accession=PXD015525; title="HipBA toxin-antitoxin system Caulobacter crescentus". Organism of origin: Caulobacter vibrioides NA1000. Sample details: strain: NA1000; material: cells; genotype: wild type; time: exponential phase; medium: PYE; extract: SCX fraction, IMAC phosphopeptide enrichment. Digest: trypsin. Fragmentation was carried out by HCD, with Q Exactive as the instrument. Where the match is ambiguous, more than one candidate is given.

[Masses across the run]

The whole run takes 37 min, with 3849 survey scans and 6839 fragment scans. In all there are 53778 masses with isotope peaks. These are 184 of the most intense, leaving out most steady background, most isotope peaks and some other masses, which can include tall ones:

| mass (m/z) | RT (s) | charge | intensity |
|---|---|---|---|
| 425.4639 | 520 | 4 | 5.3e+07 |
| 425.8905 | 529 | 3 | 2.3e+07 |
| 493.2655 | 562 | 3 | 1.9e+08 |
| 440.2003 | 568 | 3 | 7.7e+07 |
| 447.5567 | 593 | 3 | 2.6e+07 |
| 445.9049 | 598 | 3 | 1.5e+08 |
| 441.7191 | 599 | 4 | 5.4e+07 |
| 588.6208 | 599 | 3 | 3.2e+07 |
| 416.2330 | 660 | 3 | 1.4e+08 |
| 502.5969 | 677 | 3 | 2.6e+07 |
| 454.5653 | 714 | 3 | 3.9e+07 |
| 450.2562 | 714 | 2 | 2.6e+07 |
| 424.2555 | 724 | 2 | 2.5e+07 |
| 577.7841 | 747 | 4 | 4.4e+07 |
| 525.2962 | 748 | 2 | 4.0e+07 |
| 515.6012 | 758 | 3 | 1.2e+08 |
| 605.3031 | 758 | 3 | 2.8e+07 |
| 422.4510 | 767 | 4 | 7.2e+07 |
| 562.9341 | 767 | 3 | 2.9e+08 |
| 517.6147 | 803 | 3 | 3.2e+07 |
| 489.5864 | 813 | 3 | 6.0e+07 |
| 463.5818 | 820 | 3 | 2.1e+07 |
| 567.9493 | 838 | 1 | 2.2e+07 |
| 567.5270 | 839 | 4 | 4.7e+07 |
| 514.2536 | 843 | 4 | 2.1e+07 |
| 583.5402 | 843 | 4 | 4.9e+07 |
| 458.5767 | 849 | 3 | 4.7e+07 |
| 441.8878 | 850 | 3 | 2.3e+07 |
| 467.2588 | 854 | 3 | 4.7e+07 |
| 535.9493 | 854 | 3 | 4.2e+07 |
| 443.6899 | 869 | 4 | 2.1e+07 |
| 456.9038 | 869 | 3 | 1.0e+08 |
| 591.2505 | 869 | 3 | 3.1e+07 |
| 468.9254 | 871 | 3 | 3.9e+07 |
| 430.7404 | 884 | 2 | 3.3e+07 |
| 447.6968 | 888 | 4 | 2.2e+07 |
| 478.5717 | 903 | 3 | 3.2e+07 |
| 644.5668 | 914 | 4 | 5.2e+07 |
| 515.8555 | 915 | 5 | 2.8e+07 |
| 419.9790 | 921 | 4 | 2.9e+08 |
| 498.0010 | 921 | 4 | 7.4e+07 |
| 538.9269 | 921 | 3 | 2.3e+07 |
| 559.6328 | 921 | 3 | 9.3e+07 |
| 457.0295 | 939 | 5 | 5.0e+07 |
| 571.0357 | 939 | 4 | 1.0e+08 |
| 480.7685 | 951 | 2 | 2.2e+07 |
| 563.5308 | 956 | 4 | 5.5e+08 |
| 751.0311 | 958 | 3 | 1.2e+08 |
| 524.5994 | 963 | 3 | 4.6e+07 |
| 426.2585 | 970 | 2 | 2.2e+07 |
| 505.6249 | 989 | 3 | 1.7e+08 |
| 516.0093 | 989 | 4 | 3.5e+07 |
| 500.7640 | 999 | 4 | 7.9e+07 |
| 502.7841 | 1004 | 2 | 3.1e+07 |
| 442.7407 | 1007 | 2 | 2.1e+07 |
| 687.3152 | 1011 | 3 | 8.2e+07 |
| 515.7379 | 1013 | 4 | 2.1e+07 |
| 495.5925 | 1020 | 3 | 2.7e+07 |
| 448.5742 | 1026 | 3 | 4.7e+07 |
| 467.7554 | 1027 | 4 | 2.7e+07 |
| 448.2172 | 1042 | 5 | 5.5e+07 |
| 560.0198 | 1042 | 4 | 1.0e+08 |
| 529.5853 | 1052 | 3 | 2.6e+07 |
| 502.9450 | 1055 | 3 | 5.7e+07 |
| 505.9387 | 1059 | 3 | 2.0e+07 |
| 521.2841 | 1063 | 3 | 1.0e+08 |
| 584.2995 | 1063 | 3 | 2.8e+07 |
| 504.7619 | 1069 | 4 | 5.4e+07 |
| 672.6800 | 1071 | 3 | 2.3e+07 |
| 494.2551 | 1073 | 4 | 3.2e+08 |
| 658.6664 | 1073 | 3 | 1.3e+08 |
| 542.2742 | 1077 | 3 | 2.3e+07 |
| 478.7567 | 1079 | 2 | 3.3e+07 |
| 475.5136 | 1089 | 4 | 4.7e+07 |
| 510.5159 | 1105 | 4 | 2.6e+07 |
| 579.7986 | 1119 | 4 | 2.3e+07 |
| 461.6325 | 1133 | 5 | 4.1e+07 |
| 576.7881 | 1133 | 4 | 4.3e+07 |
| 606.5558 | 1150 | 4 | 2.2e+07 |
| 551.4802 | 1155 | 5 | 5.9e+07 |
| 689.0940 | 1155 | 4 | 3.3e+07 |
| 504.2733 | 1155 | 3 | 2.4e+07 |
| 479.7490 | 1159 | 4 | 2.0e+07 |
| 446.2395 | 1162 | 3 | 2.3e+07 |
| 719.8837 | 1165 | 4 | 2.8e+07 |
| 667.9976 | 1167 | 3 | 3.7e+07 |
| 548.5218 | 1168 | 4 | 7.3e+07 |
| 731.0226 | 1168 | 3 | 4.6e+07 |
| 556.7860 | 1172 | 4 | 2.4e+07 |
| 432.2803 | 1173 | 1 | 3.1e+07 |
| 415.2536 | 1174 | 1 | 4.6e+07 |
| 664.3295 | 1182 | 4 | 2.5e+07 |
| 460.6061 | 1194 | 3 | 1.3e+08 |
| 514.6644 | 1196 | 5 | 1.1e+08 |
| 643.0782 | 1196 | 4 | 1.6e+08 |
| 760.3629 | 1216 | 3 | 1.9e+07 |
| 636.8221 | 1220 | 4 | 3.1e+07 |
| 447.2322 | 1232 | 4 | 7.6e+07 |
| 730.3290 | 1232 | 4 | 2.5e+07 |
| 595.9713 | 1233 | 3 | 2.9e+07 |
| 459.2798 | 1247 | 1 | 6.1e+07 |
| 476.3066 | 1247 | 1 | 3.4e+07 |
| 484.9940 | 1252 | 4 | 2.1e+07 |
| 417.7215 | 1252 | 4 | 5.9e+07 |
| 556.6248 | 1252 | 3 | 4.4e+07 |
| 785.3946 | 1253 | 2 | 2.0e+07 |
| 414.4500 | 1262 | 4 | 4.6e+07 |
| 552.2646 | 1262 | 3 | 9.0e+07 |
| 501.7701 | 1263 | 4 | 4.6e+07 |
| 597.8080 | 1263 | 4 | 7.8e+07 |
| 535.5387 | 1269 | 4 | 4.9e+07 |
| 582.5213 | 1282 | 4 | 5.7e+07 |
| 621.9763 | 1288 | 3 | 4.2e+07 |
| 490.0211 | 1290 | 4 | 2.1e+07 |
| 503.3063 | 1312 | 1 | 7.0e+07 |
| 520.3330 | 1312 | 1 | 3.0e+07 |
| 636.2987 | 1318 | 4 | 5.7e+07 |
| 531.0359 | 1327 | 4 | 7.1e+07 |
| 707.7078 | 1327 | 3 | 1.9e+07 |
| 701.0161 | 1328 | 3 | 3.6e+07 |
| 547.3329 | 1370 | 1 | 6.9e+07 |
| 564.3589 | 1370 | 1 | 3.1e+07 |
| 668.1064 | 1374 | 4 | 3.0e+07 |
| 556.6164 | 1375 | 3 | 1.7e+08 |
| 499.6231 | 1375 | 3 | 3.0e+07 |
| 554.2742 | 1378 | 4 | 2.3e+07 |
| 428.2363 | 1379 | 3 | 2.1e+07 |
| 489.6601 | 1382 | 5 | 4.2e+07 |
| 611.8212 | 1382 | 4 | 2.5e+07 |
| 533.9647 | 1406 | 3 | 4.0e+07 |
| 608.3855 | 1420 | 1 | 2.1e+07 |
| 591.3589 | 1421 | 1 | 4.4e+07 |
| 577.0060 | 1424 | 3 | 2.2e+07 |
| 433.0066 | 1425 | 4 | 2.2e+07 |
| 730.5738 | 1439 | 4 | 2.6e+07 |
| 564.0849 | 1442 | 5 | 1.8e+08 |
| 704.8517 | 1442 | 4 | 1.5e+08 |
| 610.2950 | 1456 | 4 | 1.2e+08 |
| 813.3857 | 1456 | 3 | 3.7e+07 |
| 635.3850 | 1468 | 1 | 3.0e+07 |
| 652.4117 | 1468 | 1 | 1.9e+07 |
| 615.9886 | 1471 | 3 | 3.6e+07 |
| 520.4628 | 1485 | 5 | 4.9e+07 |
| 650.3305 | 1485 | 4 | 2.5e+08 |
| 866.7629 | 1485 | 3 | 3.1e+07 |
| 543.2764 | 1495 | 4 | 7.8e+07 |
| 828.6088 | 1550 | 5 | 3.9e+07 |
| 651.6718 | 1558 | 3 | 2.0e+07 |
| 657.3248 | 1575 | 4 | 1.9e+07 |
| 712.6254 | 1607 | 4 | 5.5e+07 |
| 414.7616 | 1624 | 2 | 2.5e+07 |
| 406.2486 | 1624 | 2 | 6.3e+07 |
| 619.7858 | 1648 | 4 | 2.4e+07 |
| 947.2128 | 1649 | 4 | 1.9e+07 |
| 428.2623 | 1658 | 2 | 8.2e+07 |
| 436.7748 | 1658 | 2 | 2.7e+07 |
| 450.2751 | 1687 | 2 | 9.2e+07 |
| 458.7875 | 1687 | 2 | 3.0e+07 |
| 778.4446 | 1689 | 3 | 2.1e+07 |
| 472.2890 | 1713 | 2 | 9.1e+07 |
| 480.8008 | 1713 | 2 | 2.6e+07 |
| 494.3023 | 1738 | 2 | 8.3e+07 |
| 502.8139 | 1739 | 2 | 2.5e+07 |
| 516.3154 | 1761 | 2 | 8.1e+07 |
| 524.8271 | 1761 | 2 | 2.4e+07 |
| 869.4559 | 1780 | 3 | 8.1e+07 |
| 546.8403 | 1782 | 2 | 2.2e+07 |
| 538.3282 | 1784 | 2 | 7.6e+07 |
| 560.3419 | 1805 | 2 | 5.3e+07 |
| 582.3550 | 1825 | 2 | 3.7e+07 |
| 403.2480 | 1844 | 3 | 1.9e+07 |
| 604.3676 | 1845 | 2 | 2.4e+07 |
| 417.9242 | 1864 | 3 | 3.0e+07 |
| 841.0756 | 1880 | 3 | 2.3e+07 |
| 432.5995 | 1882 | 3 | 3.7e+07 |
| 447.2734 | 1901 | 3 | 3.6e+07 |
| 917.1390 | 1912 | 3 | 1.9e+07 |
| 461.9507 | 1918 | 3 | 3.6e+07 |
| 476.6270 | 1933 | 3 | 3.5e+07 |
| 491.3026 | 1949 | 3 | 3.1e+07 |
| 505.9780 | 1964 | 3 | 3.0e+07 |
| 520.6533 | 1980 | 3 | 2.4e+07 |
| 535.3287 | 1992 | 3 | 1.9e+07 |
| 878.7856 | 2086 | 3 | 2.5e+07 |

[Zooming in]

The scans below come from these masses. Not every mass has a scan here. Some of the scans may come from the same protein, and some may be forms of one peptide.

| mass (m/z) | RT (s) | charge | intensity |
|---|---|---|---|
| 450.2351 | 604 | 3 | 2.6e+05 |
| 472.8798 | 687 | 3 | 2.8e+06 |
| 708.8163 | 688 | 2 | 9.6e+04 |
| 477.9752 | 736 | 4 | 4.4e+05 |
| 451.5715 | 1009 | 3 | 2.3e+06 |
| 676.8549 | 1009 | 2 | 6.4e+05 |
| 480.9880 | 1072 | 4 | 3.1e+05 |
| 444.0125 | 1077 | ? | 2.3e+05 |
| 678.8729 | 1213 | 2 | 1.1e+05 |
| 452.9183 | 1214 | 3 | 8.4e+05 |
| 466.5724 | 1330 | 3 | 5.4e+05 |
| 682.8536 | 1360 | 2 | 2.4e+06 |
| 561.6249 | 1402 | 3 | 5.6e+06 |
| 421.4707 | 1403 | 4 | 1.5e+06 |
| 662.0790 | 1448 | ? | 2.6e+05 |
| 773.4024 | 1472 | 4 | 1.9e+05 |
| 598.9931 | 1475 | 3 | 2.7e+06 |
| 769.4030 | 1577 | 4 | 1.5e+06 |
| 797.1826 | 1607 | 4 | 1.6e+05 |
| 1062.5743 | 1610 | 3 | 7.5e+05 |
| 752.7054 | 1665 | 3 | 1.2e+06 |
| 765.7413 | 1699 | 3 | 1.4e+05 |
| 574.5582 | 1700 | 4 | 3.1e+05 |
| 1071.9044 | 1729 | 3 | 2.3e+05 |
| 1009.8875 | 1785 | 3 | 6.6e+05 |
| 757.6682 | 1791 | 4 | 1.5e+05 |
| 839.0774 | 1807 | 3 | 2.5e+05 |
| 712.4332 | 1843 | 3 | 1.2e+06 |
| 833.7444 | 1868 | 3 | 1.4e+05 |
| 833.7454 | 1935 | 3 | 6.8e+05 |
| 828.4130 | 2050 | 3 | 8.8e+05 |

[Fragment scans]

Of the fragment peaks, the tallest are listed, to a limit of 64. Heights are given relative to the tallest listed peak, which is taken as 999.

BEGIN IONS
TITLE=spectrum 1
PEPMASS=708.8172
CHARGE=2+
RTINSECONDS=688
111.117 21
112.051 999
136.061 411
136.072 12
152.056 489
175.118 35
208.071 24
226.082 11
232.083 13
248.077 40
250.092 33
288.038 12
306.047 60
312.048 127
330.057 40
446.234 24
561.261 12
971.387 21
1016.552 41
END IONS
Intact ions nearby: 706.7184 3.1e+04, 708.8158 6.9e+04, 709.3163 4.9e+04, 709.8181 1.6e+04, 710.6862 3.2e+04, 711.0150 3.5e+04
Sequences that fit: {"RHNFDADDAAER": 0.90}
Identified fragments: 175.118 [y1], 446.234 [y4], 561.261 [y5], 971.387 [b8]

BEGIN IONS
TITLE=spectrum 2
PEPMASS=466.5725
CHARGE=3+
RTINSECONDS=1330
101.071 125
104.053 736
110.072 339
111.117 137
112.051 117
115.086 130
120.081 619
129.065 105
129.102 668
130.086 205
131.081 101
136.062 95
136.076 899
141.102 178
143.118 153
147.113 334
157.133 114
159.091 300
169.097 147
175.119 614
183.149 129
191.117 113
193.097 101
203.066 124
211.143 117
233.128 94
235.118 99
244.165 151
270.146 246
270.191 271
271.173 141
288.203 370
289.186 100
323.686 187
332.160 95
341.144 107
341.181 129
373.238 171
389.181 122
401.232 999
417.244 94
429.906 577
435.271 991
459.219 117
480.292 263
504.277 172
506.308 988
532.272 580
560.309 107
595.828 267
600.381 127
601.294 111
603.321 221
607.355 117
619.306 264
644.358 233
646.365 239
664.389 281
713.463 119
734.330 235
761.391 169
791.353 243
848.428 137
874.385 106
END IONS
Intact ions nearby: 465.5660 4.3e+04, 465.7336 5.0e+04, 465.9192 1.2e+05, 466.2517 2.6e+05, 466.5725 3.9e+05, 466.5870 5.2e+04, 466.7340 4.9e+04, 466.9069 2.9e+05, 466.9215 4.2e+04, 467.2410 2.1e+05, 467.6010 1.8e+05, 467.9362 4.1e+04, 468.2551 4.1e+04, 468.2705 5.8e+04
Sequences that fit: {"RIMMSDGTAFIR": 0.99}
Identified fragments: 175.119 [y1], 288.203 [y2], 435.271 [y3], 506.308 [y4], 607.355 [y5], 270.191 [b2], 401.232 [b3], 532.272 [b4], 619.306 [b5], 734.330 [b6], 791.353 [b7], 271.173 [y2-NH3], 646.365 [y6-H2O], 323.686 [y6-H2O++], 761.391 [y7-H2O], 848.428 [y8-H2O], 601.294 [b5-H2O], 874.385 [b8-H2O], 373.238 [a3], 504.277 [a4], 203.066 [SD internal], 104.053 [imm. M], 120.081 [imm. F]

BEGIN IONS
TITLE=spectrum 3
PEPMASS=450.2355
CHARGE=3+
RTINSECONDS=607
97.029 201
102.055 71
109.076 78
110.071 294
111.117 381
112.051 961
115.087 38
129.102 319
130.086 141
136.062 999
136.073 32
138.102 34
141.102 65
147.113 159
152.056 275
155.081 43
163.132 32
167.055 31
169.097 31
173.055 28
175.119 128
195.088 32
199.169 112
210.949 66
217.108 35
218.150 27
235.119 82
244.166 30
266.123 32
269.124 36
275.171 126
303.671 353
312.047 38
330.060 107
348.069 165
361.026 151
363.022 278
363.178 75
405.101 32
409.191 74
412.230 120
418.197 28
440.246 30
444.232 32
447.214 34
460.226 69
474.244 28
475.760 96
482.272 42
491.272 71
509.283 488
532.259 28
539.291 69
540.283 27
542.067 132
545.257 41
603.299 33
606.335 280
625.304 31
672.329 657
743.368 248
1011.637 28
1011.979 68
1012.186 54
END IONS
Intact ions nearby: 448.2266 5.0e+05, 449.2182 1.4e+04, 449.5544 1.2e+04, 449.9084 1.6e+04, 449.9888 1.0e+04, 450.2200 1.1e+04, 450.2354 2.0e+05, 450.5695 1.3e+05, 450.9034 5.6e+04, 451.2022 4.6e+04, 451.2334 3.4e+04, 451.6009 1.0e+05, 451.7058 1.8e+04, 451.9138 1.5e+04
Sequences that fit: {"ERLTGDAPPHGAK": 0.99}
Identified fragments: 147.113 [y1], 218.150 [y2], 275.171 [y3], 412.230 [y4], 509.283 [y5], 606.335 [y6], 303.671 [y6++], 672.329 [b6], 743.368 [b7], 129.102 [y1-H2O], 130.086 [y1-NH3], 269.124 [b2-NH3], 482.272 [b4-H2O], 539.291 [b5-H2O], 363.178 [b7-H2O++], 102.055 [a1], 444.232 [precursor-H2O+++], 266.123 [HGA internal], 460.226 [PPHGA internal], 110.071 [imm. H]

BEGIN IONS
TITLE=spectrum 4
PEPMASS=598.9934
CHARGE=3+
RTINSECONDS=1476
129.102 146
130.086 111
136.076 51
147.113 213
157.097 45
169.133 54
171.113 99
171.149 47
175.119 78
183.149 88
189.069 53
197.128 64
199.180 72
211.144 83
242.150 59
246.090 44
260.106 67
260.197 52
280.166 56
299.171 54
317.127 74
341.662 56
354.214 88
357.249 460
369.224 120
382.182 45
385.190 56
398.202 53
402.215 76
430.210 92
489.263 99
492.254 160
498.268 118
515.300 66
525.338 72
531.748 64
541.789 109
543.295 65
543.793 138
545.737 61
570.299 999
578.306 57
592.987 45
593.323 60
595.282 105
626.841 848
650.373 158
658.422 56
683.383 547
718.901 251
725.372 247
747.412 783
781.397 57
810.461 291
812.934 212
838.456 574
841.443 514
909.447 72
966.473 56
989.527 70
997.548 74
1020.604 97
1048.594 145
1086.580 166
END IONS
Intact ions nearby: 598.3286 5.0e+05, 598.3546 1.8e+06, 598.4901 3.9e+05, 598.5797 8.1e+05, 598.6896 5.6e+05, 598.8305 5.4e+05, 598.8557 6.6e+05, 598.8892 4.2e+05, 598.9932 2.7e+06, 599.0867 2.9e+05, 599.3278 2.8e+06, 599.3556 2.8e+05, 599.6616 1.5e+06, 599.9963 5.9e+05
Sequences that fit: {"LGMGALLGVGQGSERPPR": 0.99}
Identified fragments: 175.119 [y1], 369.224 [y3], 492.254 [y9++], 541.789 [y10++], 570.299 [y11++], 626.841 [y12++], 683.383 [y13++], 718.901 [y14++], 747.412 [y15++], 812.934 [y16++], 841.443 [y17++], 171.113 [b2], 430.210 [b5], 543.295 [b6], 997.548 [b11], 781.397 [y7-NH3], 909.447 [y8-NH3], 966.473 [y9-NH3], 402.215 [a5], 515.300 [a6], 592.987 [precursor-H2O+++], 129.102 [GV-CO internal], 157.097 [GV internal], 189.069 [GM internal], 242.150 [GAL internal], 246.090 [GMG internal], 260.106 [MGA internal], 317.127 [GMGA internal], 593.323 [precursor-H2O+++ iso1]

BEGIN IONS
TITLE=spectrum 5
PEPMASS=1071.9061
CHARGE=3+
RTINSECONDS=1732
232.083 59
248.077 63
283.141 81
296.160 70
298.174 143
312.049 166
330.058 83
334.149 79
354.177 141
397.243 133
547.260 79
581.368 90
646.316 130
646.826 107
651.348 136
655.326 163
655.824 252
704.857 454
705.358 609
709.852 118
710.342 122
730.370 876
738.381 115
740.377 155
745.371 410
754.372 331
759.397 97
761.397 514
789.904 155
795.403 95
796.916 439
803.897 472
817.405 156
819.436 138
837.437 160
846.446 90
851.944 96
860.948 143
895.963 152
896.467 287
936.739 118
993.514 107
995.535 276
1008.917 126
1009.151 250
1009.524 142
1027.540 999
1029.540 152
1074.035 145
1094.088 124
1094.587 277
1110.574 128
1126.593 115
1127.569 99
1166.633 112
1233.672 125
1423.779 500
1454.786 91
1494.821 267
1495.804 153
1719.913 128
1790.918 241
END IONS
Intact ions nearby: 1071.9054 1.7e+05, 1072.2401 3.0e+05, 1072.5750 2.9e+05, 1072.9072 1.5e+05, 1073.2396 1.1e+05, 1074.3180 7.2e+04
Sequences that fit: no confident match

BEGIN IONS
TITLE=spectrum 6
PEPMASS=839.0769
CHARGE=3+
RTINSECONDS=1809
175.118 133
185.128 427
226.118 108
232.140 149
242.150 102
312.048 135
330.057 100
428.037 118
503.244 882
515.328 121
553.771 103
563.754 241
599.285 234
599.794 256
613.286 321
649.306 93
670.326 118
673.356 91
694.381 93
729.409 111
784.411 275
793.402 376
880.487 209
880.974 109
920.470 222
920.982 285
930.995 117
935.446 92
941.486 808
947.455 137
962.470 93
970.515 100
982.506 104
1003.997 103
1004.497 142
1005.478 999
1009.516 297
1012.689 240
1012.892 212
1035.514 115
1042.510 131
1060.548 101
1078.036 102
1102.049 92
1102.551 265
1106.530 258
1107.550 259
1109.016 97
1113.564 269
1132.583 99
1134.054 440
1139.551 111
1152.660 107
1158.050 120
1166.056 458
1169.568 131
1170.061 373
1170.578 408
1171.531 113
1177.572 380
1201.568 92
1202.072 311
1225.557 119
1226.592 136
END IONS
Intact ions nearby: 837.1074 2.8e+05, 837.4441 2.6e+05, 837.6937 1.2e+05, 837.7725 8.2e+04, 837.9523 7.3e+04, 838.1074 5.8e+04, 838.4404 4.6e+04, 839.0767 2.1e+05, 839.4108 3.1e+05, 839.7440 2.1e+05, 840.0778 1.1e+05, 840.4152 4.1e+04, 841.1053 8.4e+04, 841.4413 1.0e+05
Sequences that fit: {"IAGGFM[+15.9949]DFDRVIATPDMM[+15.9949]ALVGR": 0.60, "IAGGFM[+15.9949]DFDRVIATPDM[+15.9949]MALVGR": 0.40}
Positional isomers that this scan does not fully resolve.
Identified fragments (first sequence): 175.118 [y1], 232.140 [y2], 515.328 [y5], 793.402 [y7], 1005.478 [y9], 503.244 [y9++], 1106.530 [y10], 553.771 [y10++], 1177.572 [y11], 1109.016 [y19++], 1166.056 [y21++], 1201.568 [y22++], 185.128 [b2], 242.150 [b3], 563.754 [b10++], 1225.557 [b11], 613.286 [b11++], 729.409 [y7-CH4SO], 941.486 [y9-CH4SO], 1113.564 [y11-CH4SO], 1134.054 [y21-CH4SO++], 1169.568 [y22-CH4SO++]

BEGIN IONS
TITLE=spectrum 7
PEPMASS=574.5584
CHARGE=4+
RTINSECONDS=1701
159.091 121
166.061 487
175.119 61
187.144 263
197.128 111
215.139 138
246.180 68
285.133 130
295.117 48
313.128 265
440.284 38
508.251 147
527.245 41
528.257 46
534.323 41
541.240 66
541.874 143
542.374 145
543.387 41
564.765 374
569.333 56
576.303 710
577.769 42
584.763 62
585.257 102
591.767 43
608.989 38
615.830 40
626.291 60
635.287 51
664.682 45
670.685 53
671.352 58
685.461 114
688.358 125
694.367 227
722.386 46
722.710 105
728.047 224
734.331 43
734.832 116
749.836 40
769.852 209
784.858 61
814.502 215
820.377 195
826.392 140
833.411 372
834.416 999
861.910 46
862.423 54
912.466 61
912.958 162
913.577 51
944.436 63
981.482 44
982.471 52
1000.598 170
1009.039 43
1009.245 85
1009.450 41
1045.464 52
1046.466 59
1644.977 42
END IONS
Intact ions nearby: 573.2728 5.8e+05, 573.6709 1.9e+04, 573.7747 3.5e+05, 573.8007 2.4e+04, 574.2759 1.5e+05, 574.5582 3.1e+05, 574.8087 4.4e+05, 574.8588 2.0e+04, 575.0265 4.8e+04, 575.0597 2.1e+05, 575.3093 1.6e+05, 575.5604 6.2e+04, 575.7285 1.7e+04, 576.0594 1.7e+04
Sequences that fit: {"ITAWTGDRDAAHSVEAAIALVK": 0.99}
Identified fragments: 246.180 [y2], 543.387 [y5], 685.461 [y7], 814.502 [y8], 913.577 [y9], 1000.598 [y10], 569.333 [y11++], 670.685 [y19+++], 694.367 [y20+++], 728.047 [y21+++], 215.139 [b2], 197.128 [b2-H2O], 187.144 [a2], 159.091 [imm. W]

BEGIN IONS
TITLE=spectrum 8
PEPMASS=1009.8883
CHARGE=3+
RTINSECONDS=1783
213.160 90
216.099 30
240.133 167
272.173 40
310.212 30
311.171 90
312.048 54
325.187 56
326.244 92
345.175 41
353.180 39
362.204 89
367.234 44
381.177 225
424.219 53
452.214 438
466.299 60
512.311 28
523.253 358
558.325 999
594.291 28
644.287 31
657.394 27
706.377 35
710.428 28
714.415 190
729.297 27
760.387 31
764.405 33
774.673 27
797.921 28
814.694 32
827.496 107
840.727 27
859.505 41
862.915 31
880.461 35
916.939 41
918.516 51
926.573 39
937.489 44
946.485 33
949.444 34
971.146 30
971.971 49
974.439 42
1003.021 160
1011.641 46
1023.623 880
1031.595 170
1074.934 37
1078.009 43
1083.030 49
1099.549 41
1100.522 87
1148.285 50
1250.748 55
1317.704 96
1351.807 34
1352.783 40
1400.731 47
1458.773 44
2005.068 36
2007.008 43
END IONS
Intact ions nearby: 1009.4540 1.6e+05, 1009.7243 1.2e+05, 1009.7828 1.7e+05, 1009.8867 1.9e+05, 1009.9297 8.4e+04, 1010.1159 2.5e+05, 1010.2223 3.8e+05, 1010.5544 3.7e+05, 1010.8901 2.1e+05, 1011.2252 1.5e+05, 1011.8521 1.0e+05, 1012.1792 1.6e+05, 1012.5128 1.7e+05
Sequences that fit: {"VIIAGAGGAAHLPGMAASMTNLPVLGVPVQSK": 0.99}
Identified fragments: 362.204 [y3], 558.325 [y5], 657.394 [y6], 714.415 [y7], 827.496 [y8], 926.573 [y9], 1023.623 [y10], 512.311 [y10++], 1250.748 [y12], 1351.807 [y13], 213.160 [b2], 326.244 [b3], 710.428 [b9], 918.516 [b11], 1031.595 [b12], 1458.773 [b17], 946.485 [b21++], 2005.068 [b22], 1003.021 [b22++], 345.175 [y3-NH3], 764.405 [b18-H2O++], 880.461 [b20-H2O++], 937.489 [b21-H2O++], 216.099 [TN internal], 310.212 [LPV internal], 325.187 [NLP internal], 367.234 [PVLG internal]

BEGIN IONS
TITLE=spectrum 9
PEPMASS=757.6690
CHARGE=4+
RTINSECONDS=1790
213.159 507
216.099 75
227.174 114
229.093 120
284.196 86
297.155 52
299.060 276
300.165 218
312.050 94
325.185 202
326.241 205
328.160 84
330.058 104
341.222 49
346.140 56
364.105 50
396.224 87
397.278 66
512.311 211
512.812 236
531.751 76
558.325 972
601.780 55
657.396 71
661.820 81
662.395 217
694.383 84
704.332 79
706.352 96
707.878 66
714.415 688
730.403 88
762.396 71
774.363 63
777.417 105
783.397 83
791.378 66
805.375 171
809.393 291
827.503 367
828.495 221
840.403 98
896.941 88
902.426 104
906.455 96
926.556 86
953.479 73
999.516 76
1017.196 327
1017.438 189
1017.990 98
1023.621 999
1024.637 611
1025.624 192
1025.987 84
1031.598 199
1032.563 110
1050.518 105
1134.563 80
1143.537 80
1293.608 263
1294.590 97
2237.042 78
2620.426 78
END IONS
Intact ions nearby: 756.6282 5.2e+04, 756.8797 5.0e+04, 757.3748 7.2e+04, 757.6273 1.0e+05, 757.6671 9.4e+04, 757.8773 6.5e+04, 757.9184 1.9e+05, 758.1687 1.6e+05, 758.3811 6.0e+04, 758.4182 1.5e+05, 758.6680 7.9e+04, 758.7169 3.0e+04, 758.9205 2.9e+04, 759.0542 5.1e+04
The same neutral mass as scan 8, in a different charge state and at about the same time. Recurring here: scan 8's b12, y5, y6, y7, y8, y9, y10 and y10++.
Sequences that fit: {"VIIAGAGGAAHLPGMAASMTNLPVLGVPVQSK": 0.90}
Identified fragments: 558.325 [y5], 657.396 [y6], 714.415 [y7], 827.503 [y8], 926.556 [y9], 1023.621 [y10], 512.311 [y10++], 213.159 [b2], 326.241 [b3], 397.278 [b4], 1031.598 [b12], 694.383 [b16++], 216.099 [TN internal], 227.174 [II internal], 325.185 [NLP internal], 512.812 [y10++ iso1]

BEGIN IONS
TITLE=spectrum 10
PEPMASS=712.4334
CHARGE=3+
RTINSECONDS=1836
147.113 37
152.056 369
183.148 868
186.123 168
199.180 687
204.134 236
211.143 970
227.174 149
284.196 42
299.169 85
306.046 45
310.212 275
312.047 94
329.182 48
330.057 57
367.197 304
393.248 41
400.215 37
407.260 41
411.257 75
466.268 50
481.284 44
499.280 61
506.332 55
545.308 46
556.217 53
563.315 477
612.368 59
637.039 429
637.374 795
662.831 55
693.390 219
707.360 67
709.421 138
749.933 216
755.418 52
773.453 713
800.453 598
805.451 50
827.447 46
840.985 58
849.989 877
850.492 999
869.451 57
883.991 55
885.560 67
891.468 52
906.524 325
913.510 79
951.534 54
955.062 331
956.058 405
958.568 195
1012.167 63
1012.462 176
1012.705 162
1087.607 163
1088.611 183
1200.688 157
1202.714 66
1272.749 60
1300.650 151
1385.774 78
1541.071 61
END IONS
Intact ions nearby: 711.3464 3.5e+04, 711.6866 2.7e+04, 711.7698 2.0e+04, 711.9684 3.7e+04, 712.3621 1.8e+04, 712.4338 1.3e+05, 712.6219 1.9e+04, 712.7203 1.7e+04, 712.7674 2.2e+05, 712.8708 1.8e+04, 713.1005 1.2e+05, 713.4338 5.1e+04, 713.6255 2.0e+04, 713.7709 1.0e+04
Sequences that fit: {"LIPLVTLNALEGKPLPVYGK": 0.99}
Identified fragments: 147.113 [y1], 204.134 [y2], 367.197 [y3], 466.268 [y4], 563.315 [y5], 773.453 [y7], 958.568 [y9], 1087.607 [y10], 1200.688 [y11], 1385.774 [y13], 693.390 [y13++], 749.933 [y14++], 800.453 [y15++], 849.989 [y16++], 906.524 [y17++], 955.062 [y18++], 637.039 [y18+++], 227.174 [b2], 186.123 [y2-H2O], 840.985 [y16-H2O++], 199.180 [a2], 183.148 [IP-CO internal], 211.143 [IP internal], 299.169 [LNA internal], 310.212 [PLV internal], 329.182 [TLN internal], 400.215 [TLNA internal], 411.257 [PLVT internal], 637.374 [y18+++ iso1], 850.492 [y16++ iso1], 1088.611 [y10 iso1]

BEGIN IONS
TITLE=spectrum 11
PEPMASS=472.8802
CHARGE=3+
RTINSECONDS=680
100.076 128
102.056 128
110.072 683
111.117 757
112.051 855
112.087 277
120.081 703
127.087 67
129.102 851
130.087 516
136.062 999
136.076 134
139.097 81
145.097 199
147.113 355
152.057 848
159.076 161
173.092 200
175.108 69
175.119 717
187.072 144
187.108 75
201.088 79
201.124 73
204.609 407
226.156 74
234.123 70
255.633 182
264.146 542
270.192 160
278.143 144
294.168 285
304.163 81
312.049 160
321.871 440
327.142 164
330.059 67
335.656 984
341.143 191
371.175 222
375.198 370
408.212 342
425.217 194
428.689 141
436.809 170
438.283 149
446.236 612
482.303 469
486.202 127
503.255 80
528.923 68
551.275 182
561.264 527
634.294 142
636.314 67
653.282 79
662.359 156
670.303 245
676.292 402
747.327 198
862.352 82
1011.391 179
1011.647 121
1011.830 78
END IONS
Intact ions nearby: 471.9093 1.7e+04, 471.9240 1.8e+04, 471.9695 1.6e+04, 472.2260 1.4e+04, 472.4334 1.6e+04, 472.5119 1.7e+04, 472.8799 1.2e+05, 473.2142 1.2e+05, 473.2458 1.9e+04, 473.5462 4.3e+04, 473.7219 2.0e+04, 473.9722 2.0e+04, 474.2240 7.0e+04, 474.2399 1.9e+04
The same neutral mass as scan 1, at another charge and at about the same time. Shared peaks include scan 1's y1, y4 and y5.
Sequences that fit: {"RHNFDADDAAER": 0.99}
Identified fragments: 175.119 [y1], 304.163 [y2], 375.198 [y3], 446.236 [y4], 561.264 [y5], 676.292 [y6], 747.327 [y7], 862.352 [y8], 294.168 [b2], 408.212 [b3], 204.609 [b3++], 278.143 [b4++], 670.303 [b5], 335.656 [b5++], 371.175 [b6++], 428.689 [b7++], 486.202 [b8++], 653.282 [b5-NH3], 327.142 [b5-NH3++], 159.076 [DA-CO internal], 173.092 [AE-CO internal], 187.072 [DA internal], 201.088 [AE internal], 102.056 [imm. E], 110.072 [imm. H], 112.087 [imm. R-NH3], 120.081 [imm. F]

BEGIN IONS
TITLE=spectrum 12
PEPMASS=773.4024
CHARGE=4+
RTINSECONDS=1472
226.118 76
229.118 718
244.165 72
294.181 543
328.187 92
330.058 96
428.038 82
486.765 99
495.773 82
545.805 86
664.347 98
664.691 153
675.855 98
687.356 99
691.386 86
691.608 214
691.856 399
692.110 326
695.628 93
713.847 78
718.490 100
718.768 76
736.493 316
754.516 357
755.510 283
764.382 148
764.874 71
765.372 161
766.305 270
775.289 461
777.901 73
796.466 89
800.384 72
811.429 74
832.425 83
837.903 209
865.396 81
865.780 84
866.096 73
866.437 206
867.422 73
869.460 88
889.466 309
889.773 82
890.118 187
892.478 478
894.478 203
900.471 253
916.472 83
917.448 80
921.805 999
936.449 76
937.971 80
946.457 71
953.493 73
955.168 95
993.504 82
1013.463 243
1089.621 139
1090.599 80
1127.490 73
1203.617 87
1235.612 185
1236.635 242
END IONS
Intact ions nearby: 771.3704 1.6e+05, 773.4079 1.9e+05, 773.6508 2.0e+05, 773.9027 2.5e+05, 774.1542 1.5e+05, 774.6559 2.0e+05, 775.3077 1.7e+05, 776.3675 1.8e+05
Sequences that fit: {"LDVPATPRPAPTTVFTSM[+15.9949]DGKPTTLADFK": 0.90}
Identified fragments: 294.181 [y2], 892.478 [y8], 713.847 [y13++], 764.382 [y14++], 837.903 [y15++], 937.971 [y17++], 865.780 [y24+++], 889.466 [y25+++], 921.805 [y26+++], 691.608 [y26++++], 229.118 [b2], 328.187 [b3], 691.856 [y26++++ iso1], 692.110 [y26++++ iso2]

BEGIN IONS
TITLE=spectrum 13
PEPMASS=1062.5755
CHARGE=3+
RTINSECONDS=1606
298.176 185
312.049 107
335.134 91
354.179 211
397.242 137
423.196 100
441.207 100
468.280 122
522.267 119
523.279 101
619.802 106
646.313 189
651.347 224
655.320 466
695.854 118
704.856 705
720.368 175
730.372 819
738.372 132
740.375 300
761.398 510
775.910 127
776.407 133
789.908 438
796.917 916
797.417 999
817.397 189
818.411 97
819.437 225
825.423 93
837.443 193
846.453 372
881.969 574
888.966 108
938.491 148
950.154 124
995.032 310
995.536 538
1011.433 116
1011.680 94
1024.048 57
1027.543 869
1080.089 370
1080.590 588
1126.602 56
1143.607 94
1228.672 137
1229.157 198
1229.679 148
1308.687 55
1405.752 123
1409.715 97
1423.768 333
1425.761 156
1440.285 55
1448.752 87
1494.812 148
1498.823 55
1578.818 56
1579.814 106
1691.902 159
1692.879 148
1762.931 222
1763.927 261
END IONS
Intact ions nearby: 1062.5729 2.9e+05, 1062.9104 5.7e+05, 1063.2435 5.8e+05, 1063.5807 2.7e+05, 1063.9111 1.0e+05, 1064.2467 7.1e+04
Sequences that fit: {"GIPPKREEEEAATAVIAPSLVPLSPGAGASVTA": 0.90}
Identified fragments: 730.372 [y9], 817.397 [y10], 1027.543 [y12], 1126.602 [y13], 1423.768 [y16], 1494.812 [y17], 704.856 [b13++], 740.375 [b14++], 1578.818 [b15], 789.908 [b15++], 1691.902 [b16], 846.453 [b16++], 1762.931 [b17], 881.969 [b17++], 1080.089 [b21++], 1228.672 [b24++], 1405.752 [y16-H2O], 695.854 [b13-H2O++], 837.443 [b16-H2O++], 298.176 [PSL internal], 354.179 [PGAGA internal], 397.242 [PSLV internal], 441.207 [PGAGAS internal], 1080.590 [b21++ iso1], 1763.927 [b17 iso1]

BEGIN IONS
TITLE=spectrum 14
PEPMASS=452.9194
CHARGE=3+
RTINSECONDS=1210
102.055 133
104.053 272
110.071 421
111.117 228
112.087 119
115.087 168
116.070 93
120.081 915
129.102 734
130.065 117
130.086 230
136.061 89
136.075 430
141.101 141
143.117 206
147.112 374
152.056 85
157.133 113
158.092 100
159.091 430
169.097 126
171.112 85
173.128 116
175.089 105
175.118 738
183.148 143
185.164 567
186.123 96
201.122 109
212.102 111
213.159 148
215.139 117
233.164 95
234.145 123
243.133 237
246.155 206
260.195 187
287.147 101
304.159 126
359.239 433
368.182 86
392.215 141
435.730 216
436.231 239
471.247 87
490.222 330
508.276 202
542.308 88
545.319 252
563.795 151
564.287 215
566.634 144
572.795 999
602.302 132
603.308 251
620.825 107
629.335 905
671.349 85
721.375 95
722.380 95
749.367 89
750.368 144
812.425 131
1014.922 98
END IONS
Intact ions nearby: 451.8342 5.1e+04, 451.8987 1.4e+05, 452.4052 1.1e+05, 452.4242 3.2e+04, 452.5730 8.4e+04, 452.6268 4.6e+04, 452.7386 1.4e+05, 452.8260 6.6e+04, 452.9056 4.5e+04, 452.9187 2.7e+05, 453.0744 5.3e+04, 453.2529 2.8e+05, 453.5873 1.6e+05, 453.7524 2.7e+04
Sequences that fit: {"VLERENAWLAR": 0.99}
Identified fragments: 175.118 [y1], 246.155 [y2], 359.239 [y3], 545.319 [y4], 508.276 [y8++], 572.795 [y9++], 629.335 [y10++], 213.159 [b2], 812.425 [b7], 158.092 [y1-NH3], 563.795 [y9-H2O++], 564.287 [y9-NH3++], 620.825 [y10-NH3++], 185.164 [a2], 102.055 [imm. E], 112.087 [imm. R-NH3], 159.091 [imm. W]

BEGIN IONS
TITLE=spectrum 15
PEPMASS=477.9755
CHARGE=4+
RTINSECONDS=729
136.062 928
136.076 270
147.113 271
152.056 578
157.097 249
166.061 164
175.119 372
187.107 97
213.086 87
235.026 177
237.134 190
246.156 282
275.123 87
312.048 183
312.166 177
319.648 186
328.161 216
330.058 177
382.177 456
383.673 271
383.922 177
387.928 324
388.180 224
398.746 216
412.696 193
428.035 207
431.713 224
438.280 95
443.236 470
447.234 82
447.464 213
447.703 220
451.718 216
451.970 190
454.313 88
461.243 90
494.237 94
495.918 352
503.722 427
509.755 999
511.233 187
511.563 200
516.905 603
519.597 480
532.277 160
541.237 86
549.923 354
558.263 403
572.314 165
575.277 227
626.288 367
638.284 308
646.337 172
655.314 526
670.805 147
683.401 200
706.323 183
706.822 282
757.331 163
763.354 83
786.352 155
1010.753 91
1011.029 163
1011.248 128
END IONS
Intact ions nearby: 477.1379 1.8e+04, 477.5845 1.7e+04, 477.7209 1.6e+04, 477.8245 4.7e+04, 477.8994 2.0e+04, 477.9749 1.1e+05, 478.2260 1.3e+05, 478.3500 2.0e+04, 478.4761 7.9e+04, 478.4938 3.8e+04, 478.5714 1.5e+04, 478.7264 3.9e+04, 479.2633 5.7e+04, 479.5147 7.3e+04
Sequences that fit: unidentified

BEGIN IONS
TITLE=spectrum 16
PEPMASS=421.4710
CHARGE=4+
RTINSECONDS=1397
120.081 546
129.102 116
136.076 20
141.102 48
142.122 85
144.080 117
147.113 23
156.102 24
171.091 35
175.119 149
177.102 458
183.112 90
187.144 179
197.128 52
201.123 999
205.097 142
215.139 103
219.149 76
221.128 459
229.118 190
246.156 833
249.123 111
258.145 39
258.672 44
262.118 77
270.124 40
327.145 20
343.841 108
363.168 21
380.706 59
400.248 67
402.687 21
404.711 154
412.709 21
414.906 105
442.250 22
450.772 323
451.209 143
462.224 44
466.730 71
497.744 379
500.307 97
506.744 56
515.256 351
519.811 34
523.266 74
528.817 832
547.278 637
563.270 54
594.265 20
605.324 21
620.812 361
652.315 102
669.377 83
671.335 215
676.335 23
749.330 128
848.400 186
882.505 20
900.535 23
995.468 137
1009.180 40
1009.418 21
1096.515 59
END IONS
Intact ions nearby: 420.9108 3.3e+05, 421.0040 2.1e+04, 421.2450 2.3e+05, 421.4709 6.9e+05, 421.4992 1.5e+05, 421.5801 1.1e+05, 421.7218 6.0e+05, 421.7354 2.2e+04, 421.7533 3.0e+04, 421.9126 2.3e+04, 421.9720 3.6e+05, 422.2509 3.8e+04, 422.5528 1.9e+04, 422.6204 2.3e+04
Sequences that fit: {"DLITFVADRPGHDAR": 0.99}
Identified fragments: 175.119 [y1], 246.156 [y2], 652.315 [y6], 404.711 [y7++], 462.224 [y8++], 497.744 [y9++], 547.278 [y10++], 620.812 [y11++], 671.335 [y12++], 229.118 [b2], 201.123 [a2], 187.144 [IT-CO internal], 197.128 [IT-H2O internal], 215.139 [IT internal], 221.128 [TF-CO internal], 249.123 [TF internal], 120.081 [imm. F]

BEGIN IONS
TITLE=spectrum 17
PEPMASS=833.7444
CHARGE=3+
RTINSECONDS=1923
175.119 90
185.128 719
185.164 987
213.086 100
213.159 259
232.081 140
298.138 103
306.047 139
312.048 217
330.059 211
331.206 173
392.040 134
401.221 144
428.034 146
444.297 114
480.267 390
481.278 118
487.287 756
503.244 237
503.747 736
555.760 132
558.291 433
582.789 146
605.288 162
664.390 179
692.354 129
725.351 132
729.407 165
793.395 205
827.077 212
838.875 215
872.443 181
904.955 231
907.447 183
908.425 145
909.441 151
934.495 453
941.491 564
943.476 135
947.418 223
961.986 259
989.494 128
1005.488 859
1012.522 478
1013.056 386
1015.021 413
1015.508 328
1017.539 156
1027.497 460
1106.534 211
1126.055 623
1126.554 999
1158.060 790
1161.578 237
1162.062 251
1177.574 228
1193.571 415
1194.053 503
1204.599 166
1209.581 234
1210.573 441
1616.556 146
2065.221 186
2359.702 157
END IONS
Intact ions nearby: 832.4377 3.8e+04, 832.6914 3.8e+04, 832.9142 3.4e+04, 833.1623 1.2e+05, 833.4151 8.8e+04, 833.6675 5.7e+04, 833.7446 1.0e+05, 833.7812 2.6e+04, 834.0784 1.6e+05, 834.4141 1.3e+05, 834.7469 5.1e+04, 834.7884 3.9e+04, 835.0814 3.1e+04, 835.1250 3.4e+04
Sequences that fit: {"IAGGFMDFDRVIATPDMM[+15.9949]ALVGR": 0.65, "IAGGFMDFDRVIATPDM[+15.9949]MALVGR": 0.35}
Positional isomers that this scan does not fully resolve.
Identified fragments (first sequence): 175.119 [y1], 331.206 [y3], 444.297 [y4], 793.395 [y7], 908.425 [y8], 1005.488 [y9], 503.244 [y9++], 1106.534 [y10], 1177.574 [y11], 961.986 [y17++], 1027.497 [y18++], 1158.060 [y21++], 1193.571 [y22++], 185.128 [b2], 555.760 [b10++], 1209.581 [b11], 605.288 [b11++], 729.407 [y7-CH4SO], 941.491 [y9-CH4SO], 1161.578 [y22-CH4SO++], 1126.055 [b21-NH3++], 1126.554 [b21-NH3++ iso1]

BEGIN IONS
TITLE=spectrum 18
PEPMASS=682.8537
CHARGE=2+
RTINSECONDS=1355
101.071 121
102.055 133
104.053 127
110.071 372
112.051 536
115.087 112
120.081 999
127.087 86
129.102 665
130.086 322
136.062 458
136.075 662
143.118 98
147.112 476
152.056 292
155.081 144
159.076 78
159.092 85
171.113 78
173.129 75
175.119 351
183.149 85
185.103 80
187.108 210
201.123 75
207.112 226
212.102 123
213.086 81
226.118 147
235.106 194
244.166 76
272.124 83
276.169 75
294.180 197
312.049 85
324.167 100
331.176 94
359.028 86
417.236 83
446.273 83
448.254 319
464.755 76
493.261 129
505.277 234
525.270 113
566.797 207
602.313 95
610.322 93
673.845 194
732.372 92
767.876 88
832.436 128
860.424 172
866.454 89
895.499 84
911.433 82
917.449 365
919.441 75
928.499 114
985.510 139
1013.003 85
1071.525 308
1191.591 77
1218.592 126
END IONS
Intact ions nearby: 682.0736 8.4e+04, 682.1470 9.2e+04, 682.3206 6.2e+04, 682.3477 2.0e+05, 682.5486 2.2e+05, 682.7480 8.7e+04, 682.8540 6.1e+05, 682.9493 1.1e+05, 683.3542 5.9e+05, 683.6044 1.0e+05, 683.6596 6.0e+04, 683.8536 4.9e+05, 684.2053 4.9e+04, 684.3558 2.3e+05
Sequences that fit: {"[+27.9949]-RVGLSSTMGPGFK": 0.85}
Identified fragments: 147.112 [y1], 294.180 [y2], 448.254 [y4], 505.277 [y5], 911.433 [y9], 185.103 [b1], 860.424 [b8], 917.449 [b9], 1071.525 [b11], 1218.592 [b12], 129.102 [y1-H2O], 130.086 [y1-NH3], 276.169 [y2-H2O], 324.167 [b3-NH3], 832.436 [a8], 673.845 [precursor-H2O++], 212.102 [GPG internal], 104.053 [imm. M], 120.081 [imm. F]

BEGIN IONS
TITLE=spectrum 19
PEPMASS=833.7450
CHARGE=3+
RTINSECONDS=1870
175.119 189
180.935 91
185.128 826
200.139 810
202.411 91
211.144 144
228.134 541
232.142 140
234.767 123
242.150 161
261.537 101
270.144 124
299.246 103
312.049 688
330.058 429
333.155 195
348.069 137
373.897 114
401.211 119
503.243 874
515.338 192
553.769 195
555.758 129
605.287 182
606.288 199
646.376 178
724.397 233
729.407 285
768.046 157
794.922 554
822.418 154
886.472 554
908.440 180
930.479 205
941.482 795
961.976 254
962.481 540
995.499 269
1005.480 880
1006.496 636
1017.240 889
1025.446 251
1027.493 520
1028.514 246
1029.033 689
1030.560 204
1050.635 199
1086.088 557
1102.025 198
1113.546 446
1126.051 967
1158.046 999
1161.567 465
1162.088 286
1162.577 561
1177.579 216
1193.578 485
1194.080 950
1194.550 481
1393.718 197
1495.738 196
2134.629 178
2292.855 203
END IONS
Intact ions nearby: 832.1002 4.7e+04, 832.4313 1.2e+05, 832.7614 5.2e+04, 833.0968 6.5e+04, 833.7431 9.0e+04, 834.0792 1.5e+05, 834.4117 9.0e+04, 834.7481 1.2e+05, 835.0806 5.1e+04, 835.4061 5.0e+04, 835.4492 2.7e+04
Sequences that fit: {"IAGGFMDFDRVIATPDM[+15.9949]MALVGR": 0.80, "IAGGFMDFDRVIATPDMM[+15.9949]ALVGR": 0.15}
Positional isomers that this scan does not fully resolve.
Identified fragments (first sequence): 175.119 [y1], 232.142 [y2], 515.338 [y5], 646.376 [y6], 908.440 [y8], 1005.480 [y9], 503.243 [y9++], 553.769 [y10++], 1177.579 [y11], 961.976 [y17++], 1027.493 [y18++], 1158.046 [y21++], 1193.578 [y22++], 185.128 [b2], 242.150 [b3], 555.758 [b10++], 605.287 [b11++], 1393.718 [b13], 729.407 [y7-CH4SO], 941.482 [y9-CH4SO], 822.418 [y15-NH3++], 995.499 [y18-CH4SO++], 1161.567 [y22-CH4SO++], 1126.051 [b21-NH3++], 270.144 [ATP internal], 333.155 [AGGF internal], 962.481 [y17++ iso1], 1194.080 [y22++ iso1]

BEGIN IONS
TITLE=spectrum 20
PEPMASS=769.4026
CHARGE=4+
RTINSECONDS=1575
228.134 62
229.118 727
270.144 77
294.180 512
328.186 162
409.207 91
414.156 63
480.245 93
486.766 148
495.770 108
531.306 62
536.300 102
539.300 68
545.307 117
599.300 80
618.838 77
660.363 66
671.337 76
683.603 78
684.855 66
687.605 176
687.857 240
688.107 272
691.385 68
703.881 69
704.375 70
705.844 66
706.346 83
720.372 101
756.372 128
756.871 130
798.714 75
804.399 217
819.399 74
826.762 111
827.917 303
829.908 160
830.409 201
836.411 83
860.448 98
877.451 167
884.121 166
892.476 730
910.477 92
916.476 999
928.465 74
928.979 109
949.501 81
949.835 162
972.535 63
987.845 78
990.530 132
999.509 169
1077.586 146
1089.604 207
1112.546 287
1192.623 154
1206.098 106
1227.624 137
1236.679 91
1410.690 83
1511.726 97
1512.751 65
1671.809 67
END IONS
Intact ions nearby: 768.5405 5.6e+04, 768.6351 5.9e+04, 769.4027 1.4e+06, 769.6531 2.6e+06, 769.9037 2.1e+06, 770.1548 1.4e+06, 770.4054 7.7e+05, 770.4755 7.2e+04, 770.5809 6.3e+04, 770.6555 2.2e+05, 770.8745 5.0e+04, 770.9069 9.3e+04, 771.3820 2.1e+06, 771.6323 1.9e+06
Relative to scan 12, the neutral mass is about 16.00 Da lighter. Recurring here: that scan's b2, b3, y2 and y8. Shifted by that mass, divided by the ion's charge: scan 12's y13++ to 705.844, y14++ to 756.372, y15++ to 829.908, y24+++ to 860.448, y25+++ to 884.121.
Sequences that fit: {"LDVPATPRPAPTTVFTSMDGKPTTLADFK": 0.99}
Identified fragments: 294.180 [y2], 409.207 [y3], 480.245 [y4], 892.476 [y8], 1077.586 [y10], 539.300 [y10++], 1192.623 [y11], 1410.690 [y13], 705.844 [y13++], 1511.726 [y14], 756.372 [y14++], 829.908 [y15++], 826.762 [y23+++], 860.448 [y24+++], 884.121 [y25+++], 916.476 [y26+++], 687.605 [y26++++], 949.501 [y27+++], 987.845 [y28+++], 229.118 [b2], 328.186 [b3], 999.509 [b19++], 270.144 [PAT internal], 599.300 [PTTLAD internal], 687.857 [y26++++ iso1], 688.107 [y26++++ iso2], 706.346 [y13++ iso1], 756.871 [y14++ iso1], 830.409 [y15++ iso1], 949.835 [y27+++ iso1]

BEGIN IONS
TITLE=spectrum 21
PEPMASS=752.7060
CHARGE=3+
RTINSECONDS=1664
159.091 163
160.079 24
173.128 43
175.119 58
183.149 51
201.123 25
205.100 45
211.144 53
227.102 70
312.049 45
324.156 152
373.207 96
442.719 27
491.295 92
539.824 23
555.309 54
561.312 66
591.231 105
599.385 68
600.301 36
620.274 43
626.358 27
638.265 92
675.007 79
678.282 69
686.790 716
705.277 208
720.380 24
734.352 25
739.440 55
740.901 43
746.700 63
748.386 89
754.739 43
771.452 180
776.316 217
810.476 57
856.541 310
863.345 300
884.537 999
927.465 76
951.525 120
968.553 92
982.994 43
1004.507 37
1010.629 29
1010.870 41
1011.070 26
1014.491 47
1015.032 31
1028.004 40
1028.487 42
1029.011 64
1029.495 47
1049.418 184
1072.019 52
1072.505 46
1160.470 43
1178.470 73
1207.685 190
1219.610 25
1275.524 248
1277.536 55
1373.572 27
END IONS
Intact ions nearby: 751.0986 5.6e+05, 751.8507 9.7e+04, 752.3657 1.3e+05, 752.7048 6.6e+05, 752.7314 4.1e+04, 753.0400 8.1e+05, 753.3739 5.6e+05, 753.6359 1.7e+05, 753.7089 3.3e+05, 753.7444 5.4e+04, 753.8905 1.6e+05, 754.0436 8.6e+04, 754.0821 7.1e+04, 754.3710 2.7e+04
Sequences that fit: {"LSGFRPLLPPEWSANGREDD": 0.99}
Identified fragments: 591.231 [y5], 705.277 [y6], 776.316 [y7], 863.345 [y8], 1049.418 [y9], 1178.470 [y10], 1275.524 [y11], 638.265 [y11++], 686.790 [y12++], 1028.487 [y18++], 1072.019 [y19++], 201.123 [b2], 561.312 [b5], 771.452 [b7], 884.537 [b8], 491.295 [b9++], 539.824 [b10++], 1207.685 [b11], 740.901 [b13++], 1004.507 [b18++], 1160.470 [y10-H2O], 678.282 [y12-NH3++], 173.128 [a2], 856.541 [a8], 746.700 [precursor-H2O+++], 183.149 [PL-CO internal], 211.144 [PL internal], 227.102 [PE internal], 324.156 [PPE internal], 159.091 [imm. W]

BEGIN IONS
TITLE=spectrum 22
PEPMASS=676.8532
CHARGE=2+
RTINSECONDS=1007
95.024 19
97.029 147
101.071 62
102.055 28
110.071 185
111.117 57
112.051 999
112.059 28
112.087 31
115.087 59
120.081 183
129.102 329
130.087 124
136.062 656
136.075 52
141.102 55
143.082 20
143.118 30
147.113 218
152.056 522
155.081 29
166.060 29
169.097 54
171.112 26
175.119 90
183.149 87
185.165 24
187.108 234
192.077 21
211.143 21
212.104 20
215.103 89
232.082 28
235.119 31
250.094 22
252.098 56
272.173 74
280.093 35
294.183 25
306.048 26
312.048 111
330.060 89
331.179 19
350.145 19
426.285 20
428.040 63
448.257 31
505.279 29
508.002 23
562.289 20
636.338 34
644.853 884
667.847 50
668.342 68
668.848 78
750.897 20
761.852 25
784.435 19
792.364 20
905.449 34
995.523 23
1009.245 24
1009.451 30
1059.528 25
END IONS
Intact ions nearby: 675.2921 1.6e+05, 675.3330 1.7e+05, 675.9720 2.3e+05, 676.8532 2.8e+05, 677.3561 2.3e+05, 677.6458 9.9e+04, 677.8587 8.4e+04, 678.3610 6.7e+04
Against scan 18, this peptide measures about 12.00 Da lighter. Recurring here: that scan's y1, y2, y4 and y5. Moved by the same mass: that scan's b9 to 905.449, b11 to 1059.528.
Sequences that fit: {"RVGLSSTM[+15.9949]GPGFK": 0.90}
Identified fragments: 147.113 [y1], 294.183 [y2], 448.257 [y4], 505.279 [y5], 426.285 [b4], 905.449 [b9], 1059.528 [b11], 129.102 [y1-H2O], 130.087 [y1-NH3], 784.435 [b8-CH4SO], 644.853 [precursor-CH4SO++], 667.847 [precursor-H2O++], 668.342 [precursor-NH3++], 112.087 [imm. R-NH3], 120.081 [imm. F], 668.848 [precursor-NH3++ iso1]

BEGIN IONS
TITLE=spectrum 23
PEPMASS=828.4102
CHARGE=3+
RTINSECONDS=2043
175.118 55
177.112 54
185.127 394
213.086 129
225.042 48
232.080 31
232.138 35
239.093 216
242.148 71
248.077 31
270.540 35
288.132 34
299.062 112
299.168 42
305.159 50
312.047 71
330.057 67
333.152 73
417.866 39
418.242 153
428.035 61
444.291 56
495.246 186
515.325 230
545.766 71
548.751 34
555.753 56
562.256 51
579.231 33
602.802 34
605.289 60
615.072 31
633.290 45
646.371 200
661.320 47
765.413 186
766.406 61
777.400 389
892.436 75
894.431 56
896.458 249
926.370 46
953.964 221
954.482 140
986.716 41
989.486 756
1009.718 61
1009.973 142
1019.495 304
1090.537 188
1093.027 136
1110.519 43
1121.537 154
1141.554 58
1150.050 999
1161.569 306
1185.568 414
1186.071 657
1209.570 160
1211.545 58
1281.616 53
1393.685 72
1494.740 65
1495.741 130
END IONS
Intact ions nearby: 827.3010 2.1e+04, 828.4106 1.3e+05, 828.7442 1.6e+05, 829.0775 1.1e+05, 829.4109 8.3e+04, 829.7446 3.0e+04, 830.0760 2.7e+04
Sequences that fit: {"IAGGFMDFDRVIATPDMMALVGR": 0.99}
Identified fragments: 175.118 [y1], 232.138 [y2], 444.291 [y4], 515.325 [y5], 646.371 [y6], 777.400 [y7], 892.436 [y8], 989.486 [y9], 495.246 [y9++], 1090.537 [y10], 545.766 [y10++], 1161.569 [y11], 765.413 [y14++], 896.458 [y16++], 953.964 [y17++], 1019.495 [y18++], 1093.027 [y19++], 1121.537 [y20++], 1150.050 [y21++], 1185.568 [y22++], 185.127 [b2], 242.148 [b3], 299.168 [b4], 555.753 [b10++], 1209.570 [b11], 605.289 [b11++], 1393.685 [b13], 1494.740 [b14], 213.086 [PD internal], 333.152 [AGGF internal], 1186.071 [y22++ iso1]

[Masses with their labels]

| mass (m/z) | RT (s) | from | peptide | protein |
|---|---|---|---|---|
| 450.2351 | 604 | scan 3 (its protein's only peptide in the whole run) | ERLTGDAPPHGAK | Cobaltochelatase subunit CobT (A0A0H3C7M1) (rests on one peptide) |
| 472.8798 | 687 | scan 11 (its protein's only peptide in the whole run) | RHNFDADDAAER | Uncharacterized protein (A0A0H3C8N0) (rests on one peptide) |
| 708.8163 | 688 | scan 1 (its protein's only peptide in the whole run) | RHNFDADDAAER | Uncharacterized protein (A0A0H3C8N0) (rests on one peptide) |
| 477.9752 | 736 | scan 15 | unassigned | - |
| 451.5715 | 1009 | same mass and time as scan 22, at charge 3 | RVGLSSTM[+15.9949]GPGFK | rplA |
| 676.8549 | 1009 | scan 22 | RVGLSSTM[+15.9949]GPGFK | rplA |
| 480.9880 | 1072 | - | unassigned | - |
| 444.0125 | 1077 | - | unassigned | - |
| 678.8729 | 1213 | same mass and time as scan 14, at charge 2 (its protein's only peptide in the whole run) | VLERENAWLAR | uup (rests on one peptide) |
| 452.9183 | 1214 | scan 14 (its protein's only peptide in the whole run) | VLERENAWLAR | uup (rests on one peptide) |
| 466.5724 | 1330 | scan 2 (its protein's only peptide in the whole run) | RIMMSDGTAFIR | Glutaminyl-peptide cyclotransferase (A0A0H3CAK7) (rests on one peptide) |
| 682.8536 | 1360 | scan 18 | [+27.9949]-RVGLSSTMGPGFK | rplA |
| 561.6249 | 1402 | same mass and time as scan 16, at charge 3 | DLITFVADRPGHDAR | rfbB |
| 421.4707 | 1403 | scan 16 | DLITFVADRPGHDAR | rfbB |
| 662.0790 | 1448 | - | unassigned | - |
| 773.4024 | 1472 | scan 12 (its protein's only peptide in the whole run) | LDVPATPRPAPTTVFTSM[+15.9949]DGKPTTLADFK | Thiol:disulfide interchange protein tlpA (A0A0H3CAB2) (rests on one peptide) |
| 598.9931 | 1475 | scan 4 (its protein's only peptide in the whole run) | LGMGALLGVGQGSERPPR | pepA (rests on one peptide) |
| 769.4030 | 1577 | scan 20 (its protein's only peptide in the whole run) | LDVPATPRPAPTTVFTSMDGKPTTLADFK | Thiol:disulfide interchange protein tlpA (A0A0H3CAB2) (rests on one peptide) |
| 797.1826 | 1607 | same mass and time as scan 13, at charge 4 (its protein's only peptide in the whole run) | GIPPKREEEEAATAVIAPSLVPLSPGAGASVTA | ftsH (rests on one peptide) |
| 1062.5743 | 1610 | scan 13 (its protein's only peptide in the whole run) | GIPPKREEEEAATAVIAPSLVPLSPGAGASVTA | ftsH (rests on one peptide) |
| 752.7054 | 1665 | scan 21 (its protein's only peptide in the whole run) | LSGFRPLLPPEWSANGREDD | RNA-binding protein, YlxR family (A0A0H3C2L2) (rests on one peptide) |
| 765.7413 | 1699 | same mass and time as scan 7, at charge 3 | ITAWTGDRDAAHSVEAAIALVK | rplA |
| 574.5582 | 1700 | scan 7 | ITAWTGDRDAAHSVEAAIALVK | rplA |
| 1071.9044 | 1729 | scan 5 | unassigned | - |
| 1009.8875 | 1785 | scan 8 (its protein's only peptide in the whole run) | VIIAGAGGAAHLPGMAASMTNLPVLGVPVQSK | purE (rests on one peptide) |
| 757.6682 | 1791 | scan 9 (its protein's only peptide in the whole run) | VIIAGAGGAAHLPGMAASMTNLPVLGVPVQSK | purE (rests on one peptide) |
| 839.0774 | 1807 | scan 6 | IAGGFM[+15.9949]DFDRVIATPDMM[+15.9949]ALVGR (site uncertain) | rplA |
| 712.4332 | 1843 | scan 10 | LIPLVTLNALEGKPLPVYGK | rfbB |
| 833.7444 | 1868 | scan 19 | IAGGFMDFDRVIATPDM[+15.9949]MALVGR (site uncertain) | rplA |
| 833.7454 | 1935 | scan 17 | IAGGFMDFDRVIATPDMM[+15.9949]ALVGR (site uncertain) | rplA |
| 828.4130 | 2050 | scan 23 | IAGGFMDFDRVIATPDMMALVGR | rplA |

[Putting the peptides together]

- Scans 6, 7, 17, 18, 19, 22 and 23: 3 peptides of Large ribosomal subunit protein uL1 (rplA, B8H0P3). These scans cover residues 8-29, 102-124 and 209-221 of its 229 residues.
- Scans 10 and 16: 2 peptides of dTDP-glucose 4,6-dehydratase (rfbB, A0A0H3CDX1). These scans cover residues 203-222 and 286-300 of its 356 residues.